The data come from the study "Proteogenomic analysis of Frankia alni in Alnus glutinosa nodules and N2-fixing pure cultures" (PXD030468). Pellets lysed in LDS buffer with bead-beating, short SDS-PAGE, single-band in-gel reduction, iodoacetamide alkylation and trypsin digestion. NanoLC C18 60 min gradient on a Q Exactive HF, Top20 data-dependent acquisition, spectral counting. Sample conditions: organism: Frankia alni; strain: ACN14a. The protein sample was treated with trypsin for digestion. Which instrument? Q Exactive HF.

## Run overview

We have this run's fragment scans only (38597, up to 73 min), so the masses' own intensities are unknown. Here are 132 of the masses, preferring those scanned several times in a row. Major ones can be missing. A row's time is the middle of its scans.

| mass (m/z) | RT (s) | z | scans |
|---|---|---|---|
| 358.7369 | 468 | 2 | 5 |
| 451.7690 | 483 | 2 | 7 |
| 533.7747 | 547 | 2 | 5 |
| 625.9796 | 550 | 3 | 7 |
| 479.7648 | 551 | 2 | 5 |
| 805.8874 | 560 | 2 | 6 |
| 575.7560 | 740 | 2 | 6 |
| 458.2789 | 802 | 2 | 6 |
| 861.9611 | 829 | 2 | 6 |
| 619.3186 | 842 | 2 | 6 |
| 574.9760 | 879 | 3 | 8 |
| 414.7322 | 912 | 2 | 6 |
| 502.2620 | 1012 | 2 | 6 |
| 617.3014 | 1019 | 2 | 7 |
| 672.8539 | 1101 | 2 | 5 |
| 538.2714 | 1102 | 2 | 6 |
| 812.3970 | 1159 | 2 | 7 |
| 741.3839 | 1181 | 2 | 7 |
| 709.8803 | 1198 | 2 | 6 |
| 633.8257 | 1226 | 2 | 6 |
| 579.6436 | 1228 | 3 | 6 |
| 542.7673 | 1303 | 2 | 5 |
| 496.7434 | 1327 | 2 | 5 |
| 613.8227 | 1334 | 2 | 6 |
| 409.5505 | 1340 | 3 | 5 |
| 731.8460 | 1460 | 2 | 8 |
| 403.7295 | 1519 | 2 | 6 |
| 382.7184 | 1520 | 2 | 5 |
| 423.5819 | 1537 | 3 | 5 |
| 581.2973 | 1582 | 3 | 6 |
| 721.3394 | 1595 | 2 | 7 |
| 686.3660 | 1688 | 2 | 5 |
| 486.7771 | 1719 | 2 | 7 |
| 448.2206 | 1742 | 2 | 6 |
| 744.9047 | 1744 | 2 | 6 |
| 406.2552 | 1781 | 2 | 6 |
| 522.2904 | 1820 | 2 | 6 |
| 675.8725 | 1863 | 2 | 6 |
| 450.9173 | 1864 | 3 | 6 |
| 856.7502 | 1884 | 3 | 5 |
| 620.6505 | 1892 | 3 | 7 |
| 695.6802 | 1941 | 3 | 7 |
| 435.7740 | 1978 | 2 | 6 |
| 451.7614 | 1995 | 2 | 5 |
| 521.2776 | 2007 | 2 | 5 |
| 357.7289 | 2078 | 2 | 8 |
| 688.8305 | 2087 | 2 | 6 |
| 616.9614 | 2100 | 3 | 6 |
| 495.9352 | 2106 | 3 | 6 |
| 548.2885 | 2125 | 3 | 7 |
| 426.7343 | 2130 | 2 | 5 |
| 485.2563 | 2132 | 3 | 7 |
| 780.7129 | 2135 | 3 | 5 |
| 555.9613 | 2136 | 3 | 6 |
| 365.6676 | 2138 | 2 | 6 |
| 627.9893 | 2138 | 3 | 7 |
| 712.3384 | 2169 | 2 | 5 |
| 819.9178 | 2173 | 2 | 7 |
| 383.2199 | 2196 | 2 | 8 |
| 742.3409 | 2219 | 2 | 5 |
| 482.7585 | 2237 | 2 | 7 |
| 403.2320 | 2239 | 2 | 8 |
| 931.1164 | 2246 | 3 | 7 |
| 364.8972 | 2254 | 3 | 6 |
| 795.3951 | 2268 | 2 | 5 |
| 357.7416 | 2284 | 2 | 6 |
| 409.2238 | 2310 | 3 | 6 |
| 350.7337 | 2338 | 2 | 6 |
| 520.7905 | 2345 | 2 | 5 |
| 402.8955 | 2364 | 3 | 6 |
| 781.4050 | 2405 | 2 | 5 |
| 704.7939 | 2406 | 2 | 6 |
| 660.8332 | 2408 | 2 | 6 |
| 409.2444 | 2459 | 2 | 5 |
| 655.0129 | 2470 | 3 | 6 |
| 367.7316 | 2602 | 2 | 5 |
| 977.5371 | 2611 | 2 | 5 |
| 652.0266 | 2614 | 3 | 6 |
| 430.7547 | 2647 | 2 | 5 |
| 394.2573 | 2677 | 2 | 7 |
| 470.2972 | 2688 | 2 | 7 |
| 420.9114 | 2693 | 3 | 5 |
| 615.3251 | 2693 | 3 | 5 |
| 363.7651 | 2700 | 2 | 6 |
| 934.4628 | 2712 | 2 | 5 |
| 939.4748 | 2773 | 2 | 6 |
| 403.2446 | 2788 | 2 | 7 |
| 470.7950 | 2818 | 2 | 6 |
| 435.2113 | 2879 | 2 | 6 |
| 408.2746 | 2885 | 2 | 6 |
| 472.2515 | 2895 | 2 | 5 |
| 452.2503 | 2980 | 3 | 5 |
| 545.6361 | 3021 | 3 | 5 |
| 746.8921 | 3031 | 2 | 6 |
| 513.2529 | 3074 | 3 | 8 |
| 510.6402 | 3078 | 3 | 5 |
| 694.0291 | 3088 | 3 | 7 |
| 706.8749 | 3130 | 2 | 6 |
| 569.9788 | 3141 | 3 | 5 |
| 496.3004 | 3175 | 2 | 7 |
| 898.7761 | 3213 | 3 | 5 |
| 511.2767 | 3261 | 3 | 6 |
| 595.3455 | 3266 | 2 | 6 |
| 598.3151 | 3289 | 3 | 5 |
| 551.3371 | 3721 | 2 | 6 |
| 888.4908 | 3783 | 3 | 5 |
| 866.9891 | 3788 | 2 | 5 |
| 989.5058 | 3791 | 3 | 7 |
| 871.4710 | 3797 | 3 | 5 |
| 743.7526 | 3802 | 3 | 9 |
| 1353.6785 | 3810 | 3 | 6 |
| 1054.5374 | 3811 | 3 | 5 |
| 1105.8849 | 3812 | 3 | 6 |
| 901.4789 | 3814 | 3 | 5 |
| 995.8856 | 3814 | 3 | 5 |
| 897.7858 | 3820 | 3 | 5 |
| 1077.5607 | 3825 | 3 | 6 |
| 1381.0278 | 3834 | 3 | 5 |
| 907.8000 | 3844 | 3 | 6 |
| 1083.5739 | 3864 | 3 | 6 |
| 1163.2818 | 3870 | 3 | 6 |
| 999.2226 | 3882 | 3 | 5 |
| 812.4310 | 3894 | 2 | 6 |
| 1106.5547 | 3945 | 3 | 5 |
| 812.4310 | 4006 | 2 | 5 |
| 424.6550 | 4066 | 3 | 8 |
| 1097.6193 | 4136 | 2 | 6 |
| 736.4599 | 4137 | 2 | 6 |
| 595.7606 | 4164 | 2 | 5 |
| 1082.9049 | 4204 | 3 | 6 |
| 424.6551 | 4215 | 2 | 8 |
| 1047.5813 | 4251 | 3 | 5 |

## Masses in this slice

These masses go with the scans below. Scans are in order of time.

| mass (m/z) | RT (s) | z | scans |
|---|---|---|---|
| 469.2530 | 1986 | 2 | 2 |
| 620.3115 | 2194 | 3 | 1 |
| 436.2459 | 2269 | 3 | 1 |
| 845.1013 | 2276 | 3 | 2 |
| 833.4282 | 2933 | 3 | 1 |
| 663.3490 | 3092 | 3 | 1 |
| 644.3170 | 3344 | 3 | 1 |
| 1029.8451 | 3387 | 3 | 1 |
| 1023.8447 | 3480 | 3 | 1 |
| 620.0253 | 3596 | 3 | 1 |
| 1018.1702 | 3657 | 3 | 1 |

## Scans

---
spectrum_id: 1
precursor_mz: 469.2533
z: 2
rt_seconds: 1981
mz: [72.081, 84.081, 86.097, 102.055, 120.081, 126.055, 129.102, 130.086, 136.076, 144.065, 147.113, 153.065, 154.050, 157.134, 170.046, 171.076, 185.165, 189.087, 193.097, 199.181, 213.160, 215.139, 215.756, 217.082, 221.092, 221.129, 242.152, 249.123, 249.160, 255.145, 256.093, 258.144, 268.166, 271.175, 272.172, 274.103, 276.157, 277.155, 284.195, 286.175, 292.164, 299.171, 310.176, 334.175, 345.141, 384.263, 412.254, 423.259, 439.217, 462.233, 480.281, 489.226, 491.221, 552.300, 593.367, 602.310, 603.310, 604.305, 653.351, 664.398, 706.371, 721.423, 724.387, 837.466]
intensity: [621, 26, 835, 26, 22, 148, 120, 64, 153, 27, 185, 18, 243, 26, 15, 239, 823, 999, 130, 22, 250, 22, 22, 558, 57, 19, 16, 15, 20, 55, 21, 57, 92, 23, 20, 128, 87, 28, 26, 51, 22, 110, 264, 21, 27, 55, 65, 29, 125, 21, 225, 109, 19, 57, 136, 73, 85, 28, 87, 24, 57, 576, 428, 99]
Best match: SEGALGLYK 99%
Fragment ions: a2 189.087; imm(L/I) 86.097; y7 721.423; b2 217.082; y2 310.176; y4 480.281; y1 147.113; imm(Y) 136.076; y5 593.367; b3 274.103; y1-H2O 129.102; internal GALG 299.171; y1-NH3 130.086; y3 423.259; internal LY 277.155; b4 345.141; imm(E) 102.055; internal LGL 284.195; imm(K-NH3) 84.081; y6 664.398; y2-H2O 292.164; internal GLY 334.175; b3-H2O 256.093; internal LY-CO 249.160

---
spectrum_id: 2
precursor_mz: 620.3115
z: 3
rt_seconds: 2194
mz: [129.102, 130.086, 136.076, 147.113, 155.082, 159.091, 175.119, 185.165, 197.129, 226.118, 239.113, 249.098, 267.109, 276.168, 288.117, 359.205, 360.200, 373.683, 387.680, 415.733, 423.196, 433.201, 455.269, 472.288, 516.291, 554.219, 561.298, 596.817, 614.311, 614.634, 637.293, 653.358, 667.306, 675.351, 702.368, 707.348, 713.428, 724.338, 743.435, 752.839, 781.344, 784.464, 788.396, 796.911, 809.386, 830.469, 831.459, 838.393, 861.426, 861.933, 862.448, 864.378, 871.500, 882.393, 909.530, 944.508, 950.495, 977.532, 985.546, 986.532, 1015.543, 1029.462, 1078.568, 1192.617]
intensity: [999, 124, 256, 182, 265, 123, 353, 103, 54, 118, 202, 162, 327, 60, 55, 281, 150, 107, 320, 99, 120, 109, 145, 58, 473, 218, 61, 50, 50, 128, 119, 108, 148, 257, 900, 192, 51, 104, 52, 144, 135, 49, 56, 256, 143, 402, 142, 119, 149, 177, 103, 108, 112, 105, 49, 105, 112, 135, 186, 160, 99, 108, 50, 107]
Best match: HETADINTFKWGVANR 99%
Fragment ions: y6 702.368; y5 516.291; y7 830.469; y1 175.119; b2 267.109; y14²⁺ 796.911; b5 554.219; a2 239.113; y15²⁺ M+1 861.933; b2-H2O 249.098; y3 360.200; y15²⁺ 861.426; b6 667.306; y8 977.532; b7 781.344; precursor-NH3³⁺ 614.634; imm(W) 159.091; y11²⁺ 653.358; b8-H2O 864.378; b9 1029.462; y10 1192.617; b8 882.393; y7²⁺ 415.733; internal FK 276.168; y14-NH3²⁺ 788.396; internal TAD 288.117; y10²⁺ 596.817; precursor-H2O³⁺ 614.311; y9 1078.568

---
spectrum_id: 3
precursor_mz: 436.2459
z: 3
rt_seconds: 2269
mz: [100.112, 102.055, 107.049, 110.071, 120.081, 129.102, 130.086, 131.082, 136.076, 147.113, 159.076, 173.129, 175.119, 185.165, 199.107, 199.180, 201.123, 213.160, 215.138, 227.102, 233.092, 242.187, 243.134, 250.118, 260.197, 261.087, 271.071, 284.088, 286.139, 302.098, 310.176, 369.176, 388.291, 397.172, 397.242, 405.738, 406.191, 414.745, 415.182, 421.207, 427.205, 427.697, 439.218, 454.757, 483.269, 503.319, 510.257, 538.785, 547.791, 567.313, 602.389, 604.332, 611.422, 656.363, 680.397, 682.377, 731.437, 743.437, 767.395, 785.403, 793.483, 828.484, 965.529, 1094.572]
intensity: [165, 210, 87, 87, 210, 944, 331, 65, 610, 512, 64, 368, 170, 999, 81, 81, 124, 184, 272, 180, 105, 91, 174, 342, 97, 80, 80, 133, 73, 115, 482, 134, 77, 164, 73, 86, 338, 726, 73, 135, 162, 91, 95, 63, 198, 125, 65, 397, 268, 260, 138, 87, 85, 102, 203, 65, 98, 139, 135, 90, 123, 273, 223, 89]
Best match: VIEGDLLKEYK 99%
Fragment ions: a2 185.165; y1-H2O 129.102; imm(Y) 136.076; y1 147.113; y2 310.176; y9-H2O²⁺ 538.785; y1-NH3 130.086; internal IE-CO 215.138; y9²⁺ 547.791; y4 567.313; y8 965.529; imm(E) 102.055; y5 680.397; y8²⁺ 483.269; b2 213.160; internal IE 243.134; y3-H2O 421.207; internal EGD-H2O 284.088; y6 793.483; internal EGD 302.098; y3 439.218; internal LK 242.187; y9 1094.572; y10²⁺ 604.332; internal GDL 286.139; y6²⁺ 397.242; internal IEGD 415.182; y7²⁺ 454.757

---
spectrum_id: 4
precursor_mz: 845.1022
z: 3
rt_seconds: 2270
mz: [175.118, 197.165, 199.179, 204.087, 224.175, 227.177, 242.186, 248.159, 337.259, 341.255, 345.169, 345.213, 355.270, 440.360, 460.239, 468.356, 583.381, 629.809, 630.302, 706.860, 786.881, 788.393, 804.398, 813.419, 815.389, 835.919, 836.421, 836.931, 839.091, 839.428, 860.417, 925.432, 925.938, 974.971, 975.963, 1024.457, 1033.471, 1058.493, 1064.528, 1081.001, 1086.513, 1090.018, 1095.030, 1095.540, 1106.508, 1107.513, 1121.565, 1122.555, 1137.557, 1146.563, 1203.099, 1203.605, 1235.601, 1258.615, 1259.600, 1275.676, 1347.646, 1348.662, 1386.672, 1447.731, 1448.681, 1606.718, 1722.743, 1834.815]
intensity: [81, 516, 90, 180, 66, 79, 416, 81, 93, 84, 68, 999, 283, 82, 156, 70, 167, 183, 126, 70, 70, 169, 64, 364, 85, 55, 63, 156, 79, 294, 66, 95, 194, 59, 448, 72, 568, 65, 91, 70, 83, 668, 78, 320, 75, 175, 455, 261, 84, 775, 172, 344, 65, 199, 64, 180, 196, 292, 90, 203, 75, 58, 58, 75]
Best match: KIIIDTYGGWGAHGGGAFSGKDPTK 99%
Fragment ions: y3 345.213; y23²⁺ 1146.563; y22²⁺ 1090.018; y21²⁺ 1033.471; y12 1121.565; y20²⁺ 975.963; b2 242.186; y24²⁺ M+1 1203.605; precursor-NH3³⁺ 839.428; b3 355.270; y13 1258.615; y19²⁺ M+1 925.938; y13²⁺ 629.809; b12 1275.676; y24²⁺ 1203.099; b5 583.381; y4 460.239; y19²⁺ 925.432; b3-H2O 337.259; y11 1064.528; internal II-CO 199.179; y15 1386.672; y17²⁺ 815.389; y23-H2O²⁺ 1137.557; b22-NH3²⁺ 1086.513; a4 440.360; y2 248.159; precursor-H2O³⁺ 839.091; internal II 227.177; b22²⁺ 1095.030; y21-H2O²⁺ 1024.457; y16²⁺ 786.881; y22-H2O²⁺ 1081.001; b4 468.356; b13²⁺ 706.860; b2-H2O 224.175

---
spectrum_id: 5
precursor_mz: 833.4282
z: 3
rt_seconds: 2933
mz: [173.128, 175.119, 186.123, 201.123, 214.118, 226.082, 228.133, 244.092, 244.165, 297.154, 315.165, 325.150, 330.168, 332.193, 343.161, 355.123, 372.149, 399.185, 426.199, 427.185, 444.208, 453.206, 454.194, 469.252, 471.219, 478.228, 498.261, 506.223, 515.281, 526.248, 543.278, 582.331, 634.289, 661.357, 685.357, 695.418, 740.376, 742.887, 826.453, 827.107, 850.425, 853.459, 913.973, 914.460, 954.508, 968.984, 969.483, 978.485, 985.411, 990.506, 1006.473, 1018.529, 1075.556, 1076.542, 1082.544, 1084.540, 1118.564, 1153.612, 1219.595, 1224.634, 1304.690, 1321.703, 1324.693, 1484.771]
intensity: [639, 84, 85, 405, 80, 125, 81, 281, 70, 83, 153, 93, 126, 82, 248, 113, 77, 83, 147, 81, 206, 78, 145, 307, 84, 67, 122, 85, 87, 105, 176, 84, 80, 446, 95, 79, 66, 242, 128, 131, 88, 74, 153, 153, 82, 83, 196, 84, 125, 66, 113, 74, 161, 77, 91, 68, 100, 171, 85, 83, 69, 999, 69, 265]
Best match: NIESVQ[+0.9840]GADVYPAAKQMLIHQGK 75%; NIESVQGADVYPAAKQMLIHQGK as its M+1 isotope 10%; NIESVQGADVYPAAKQ[+0.9840]MLIHQGK 5%
Fragment ions (top candidate): y4 469.252; internal GAD 244.092; internal GADV 343.161; b4 444.208; y18-H2O²⁺ 969.483; b5 543.278; y3-NH3 315.165; y17²⁺ 913.973; b4-H2O 426.199; y7 826.453; internal IES 330.168; b5-NH3 526.248; a5 515.281; y2-H2O 186.123; y18²⁺ 978.485; y5 582.331; y8 954.508; y3 332.193; b2 228.133; b4-NH3 427.185; y6 695.418; y12-NH3 1304.690

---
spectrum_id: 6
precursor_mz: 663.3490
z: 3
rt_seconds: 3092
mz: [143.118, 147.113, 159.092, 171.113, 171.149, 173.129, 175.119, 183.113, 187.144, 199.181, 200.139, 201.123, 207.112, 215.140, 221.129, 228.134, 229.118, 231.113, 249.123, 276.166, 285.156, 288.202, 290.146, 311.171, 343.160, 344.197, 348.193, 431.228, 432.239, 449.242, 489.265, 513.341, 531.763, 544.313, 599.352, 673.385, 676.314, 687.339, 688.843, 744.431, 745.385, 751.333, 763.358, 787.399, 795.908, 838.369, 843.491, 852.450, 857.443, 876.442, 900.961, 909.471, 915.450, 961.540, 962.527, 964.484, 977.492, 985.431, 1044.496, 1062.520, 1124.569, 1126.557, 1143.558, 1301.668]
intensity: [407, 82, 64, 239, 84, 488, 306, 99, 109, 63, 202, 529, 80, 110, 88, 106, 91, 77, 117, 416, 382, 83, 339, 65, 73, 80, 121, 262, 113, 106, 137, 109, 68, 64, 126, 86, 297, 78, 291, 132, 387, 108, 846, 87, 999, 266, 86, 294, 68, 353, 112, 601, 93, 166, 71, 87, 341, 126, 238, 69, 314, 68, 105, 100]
Best match: AVNITINSIGTELTRDDR 90%
Fragment ions: y14²⁺ 795.908; y16²⁺ 909.471; a2 143.118; y13²⁺ 745.385; b3 285.156; y2 290.146; y1 175.119; y15²⁺ 852.450; y12²⁺ 688.843; b2 171.113; y16-NH3²⁺ 900.961; y14-NH3²⁺ 787.399; y9 1062.520; y9²⁺ 531.763

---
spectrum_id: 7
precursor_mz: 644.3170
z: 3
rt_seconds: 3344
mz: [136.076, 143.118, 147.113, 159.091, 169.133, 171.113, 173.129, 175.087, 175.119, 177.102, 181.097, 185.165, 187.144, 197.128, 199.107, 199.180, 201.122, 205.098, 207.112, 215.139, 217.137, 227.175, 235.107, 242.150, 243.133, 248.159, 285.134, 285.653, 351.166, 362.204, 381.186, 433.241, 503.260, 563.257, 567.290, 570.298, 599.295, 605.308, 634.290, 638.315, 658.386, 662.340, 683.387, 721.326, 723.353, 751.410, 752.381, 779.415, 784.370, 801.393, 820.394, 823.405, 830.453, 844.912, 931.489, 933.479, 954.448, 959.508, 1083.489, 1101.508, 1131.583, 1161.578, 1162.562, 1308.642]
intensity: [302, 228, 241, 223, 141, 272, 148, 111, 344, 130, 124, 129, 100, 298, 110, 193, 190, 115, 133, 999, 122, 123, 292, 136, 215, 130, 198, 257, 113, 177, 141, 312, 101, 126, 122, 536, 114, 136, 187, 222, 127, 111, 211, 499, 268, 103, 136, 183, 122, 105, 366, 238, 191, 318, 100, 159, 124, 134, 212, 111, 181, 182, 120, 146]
Best match: ELSGVHFAMEFLHANTK 90%
Fragment ions: a2 215.139; y5 570.298; y15²⁺ 844.912; y4 433.241; y12²⁺ 723.353; y5²⁺ 285.653; y1 147.113; b8-H2O 823.405; precursor-H2O³⁺ 638.315; b2 243.133; b10-H2O 1083.489; y6 683.387; internal HF 285.134; y7 830.453; internal LS 201.122; y10 1161.578; y3 362.204; internal LS-CO 173.129; y11 1308.642; internal SGVH 381.186; b7-H2O 752.381; b6-H2O 605.308; y8 959.508; y2 248.159; b9-H2O 954.448; b10 1101.508; y14²⁺ 801.393

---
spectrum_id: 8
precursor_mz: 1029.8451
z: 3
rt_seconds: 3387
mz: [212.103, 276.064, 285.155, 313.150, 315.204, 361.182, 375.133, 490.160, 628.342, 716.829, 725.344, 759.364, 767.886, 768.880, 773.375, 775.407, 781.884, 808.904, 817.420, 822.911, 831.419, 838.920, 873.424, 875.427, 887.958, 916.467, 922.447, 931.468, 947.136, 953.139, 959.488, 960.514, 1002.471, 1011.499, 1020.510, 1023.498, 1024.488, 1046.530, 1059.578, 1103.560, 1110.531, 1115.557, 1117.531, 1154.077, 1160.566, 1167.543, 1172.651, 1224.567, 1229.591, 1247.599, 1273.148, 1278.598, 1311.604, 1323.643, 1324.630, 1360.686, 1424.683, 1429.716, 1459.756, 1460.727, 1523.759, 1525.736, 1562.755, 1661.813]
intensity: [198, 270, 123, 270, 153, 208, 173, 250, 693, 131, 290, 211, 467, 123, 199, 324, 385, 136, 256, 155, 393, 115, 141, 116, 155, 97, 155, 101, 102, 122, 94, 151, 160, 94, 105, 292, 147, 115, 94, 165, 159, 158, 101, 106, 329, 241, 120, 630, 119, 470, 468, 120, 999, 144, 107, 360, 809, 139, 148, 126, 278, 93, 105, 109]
Best match: C[+57.0215]DVDIRKDLYGNIVLSGGSTM[+15.9949]FPGIADR as its M+2 isotope 99%
Fragment ions: y13 1311.604; y14 1424.683; y6 628.342; y12 1224.567; y13-CH4SO 1247.599; b14²⁺ 831.419; b13²⁺ 781.884; y14-CH4SO 1360.686; y12-CH4SO 1160.566; y7 775.407; y9 1023.498; b12²⁺ 725.344; y15 1523.759; b2 276.064; b4 490.160; y11 1167.543; y3 361.182; b13-NH3²⁺ 773.375; b3 375.133; b8 1002.471; y10 1110.531; b9 1115.557; y8 922.447; b14-NH3²⁺ 822.911; b15²⁺ 887.958; y15-CH4SO 1459.756; b12-NH3²⁺ 716.829; internal GNI 285.155; b10 1278.598; b22²⁺ 1229.591; y10-CH4SO 1046.530; b14 1661.813; b13 1562.755; b16²⁺ 931.468; y9-CH4SO 959.488

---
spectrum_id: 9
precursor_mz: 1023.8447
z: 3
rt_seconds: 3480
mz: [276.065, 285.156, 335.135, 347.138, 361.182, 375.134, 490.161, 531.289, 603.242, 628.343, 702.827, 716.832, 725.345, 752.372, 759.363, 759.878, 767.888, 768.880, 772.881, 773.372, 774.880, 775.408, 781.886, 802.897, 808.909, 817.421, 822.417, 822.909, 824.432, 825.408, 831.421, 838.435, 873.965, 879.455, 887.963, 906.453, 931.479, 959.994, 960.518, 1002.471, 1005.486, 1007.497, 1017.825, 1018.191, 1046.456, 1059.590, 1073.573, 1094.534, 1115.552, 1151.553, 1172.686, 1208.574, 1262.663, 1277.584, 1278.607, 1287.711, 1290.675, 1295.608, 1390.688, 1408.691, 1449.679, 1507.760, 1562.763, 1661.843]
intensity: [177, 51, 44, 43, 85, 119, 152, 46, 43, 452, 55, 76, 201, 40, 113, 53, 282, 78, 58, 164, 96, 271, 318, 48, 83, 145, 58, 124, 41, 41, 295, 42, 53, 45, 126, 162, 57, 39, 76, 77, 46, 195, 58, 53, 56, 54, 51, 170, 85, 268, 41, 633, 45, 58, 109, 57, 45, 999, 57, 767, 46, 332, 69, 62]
Best match: C[+57.0215]DVDIRKDLYGNIVLSGGSTMFPGIADR 99%
Fragment ions: y13 1295.608; y14 1408.691; y12 1208.574; y6 628.343; y15 1507.760; b13²⁺ 781.886; b14²⁺ 831.421; y7 775.408; y11 1151.553; b12²⁺ 725.345; y9 1007.497; b2 276.065; y10 1094.534; b13-NH3²⁺ 773.372; y8 906.453; b4 490.161; b15²⁺ 887.963; b14-NH3²⁺ 822.909; b3 375.134; b10 1278.607; y3 361.182; b9 1115.552; b8 1002.471; b12-NH3²⁺ 716.832; b13 1562.763; b14 1661.843; b13-H2O²⁺ 772.881; b14-H2O²⁺ 822.417; b16²⁺ 931.479; b26²⁺ 1390.688; internal GNI 285.156; b12 1449.679; y5 531.289; y24²⁺ 1290.675; b15-NH3²⁺ 879.455; internal YGN 335.135; b5 603.242; a3 347.138; b17²⁺ 959.994

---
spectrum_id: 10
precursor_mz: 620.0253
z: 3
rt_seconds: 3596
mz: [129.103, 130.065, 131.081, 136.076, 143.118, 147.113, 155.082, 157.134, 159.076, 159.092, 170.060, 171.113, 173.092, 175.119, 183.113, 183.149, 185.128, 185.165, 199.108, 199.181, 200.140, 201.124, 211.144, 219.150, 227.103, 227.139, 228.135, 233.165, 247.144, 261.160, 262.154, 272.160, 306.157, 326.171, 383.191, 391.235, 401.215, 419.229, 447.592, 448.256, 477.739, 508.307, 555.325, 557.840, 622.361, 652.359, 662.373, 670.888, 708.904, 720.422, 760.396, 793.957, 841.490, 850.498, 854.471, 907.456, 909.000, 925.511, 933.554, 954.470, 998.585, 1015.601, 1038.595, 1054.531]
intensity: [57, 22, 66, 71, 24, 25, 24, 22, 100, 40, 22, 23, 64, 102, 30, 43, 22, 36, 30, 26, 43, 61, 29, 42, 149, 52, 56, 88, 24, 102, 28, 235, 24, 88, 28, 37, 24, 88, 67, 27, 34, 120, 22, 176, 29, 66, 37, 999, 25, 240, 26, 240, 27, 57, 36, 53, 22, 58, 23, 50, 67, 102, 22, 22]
Best match: SALFVPEVPFEVLVRR 99%
Fragment ions: y11²⁺ 670.888; y13²⁺ 793.957; y12²⁺ 720.422; b3 272.160; y9²⁺ 557.840; internal PE 227.103; y8²⁺ 508.307; y1 175.119; internal LF 261.160; y8 1015.601; b2 159.076; internal LF-CO 233.165; internal VPE 326.171; b4 419.229; y8-NH3 998.585; a2 131.081; y14²⁺ 850.498; internal FV-CO 219.150; a4 391.235; y11-NH3²⁺ 662.373; internal PE-CO 199.108; y10²⁺ 622.361; y14-H2O²⁺ 841.490; b4-H2O 401.215; internal FV 247.144; internal AL-CO 157.134; internal AL 185.128

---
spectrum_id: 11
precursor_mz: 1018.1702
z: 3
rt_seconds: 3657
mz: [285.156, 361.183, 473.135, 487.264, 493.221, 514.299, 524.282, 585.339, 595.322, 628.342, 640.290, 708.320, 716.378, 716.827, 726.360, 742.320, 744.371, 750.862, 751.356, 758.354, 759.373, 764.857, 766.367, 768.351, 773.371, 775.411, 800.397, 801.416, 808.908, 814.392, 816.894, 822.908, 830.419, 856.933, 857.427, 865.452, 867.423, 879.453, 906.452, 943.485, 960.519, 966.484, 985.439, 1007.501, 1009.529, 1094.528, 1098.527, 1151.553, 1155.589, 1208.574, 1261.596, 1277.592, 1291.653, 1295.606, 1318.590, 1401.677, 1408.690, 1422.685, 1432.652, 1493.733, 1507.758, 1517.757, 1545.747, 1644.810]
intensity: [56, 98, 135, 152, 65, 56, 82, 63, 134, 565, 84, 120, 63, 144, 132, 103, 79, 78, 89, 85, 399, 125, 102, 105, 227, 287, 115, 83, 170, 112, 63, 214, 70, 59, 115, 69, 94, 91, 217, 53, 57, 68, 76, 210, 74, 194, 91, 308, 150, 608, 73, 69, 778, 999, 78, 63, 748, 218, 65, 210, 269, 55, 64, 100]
Relative to scan 9, this peptide measures about 17.02 Da lighter. The peaks in common include that scan's y8, y9, y10, y11, y12, y13, y14 and y15. Shifted by that mass: scan 9's b4 to 473.135, b8 to 985.439, b9 to 1098.527, b10 to 1261.596, b12 to 1432.652.
Best match: C[+39.9949]DVDIRKDLYGNIVLSGGSTMFPGIADR 70%; something unlisted 30%
Fragment ions: y13 1295.606; y14 1408.690; y12 1208.574; y6 628.342; y11 1151.553; y7 775.411; y15 1507.758; b13²⁺ 773.371; y8 906.452; b14²⁺ 822.908; y9 1007.501; y10 1094.528; b12²⁺ 716.827; b4 473.135; b13-NH3²⁺ 764.857; b12-NH3²⁺ 708.320; b14-NH3²⁺ 814.392; b6 742.320; b14 1644.810; y3 361.183; b9 1098.527; b15²⁺ 879.453; b8 985.439; b10 1261.596; y13-H2O 1277.592; b12 1432.652; b8²⁺ 493.221; b13 1545.747; internal GNI 285.156

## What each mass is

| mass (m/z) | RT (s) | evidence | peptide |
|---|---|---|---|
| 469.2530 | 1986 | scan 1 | SEGALGLYK |
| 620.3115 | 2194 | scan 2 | HETADINTFKWGVANR |
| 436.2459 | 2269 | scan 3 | VIEGDLLKEYK |
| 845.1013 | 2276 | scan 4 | KIIIDTYGGWGAHGGGAFSGKDPTK |
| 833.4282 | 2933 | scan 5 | NIESVQ[+0.9840]GADVYPAAKQMLIHQGK (uncertain) |
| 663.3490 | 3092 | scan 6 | AVNITINSIGTELTRDDR |
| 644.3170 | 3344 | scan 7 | ELSGVHFAMEFLHANTK |
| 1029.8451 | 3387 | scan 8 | C[+57.0215]DVDIRKDLYGNIVLSGGSTM[+15.9949]FPGIADR as its M+2 isotope |
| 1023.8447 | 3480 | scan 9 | C[+57.0215]DVDIRKDLYGNIVLSGGSTMFPGIADR |
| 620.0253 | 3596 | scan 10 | SALFVPEVPFEVLVRR |
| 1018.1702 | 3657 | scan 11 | C[+39.9949]DVDIRKDLYGNIVLSGGSTMFPGIADR (uncertain) |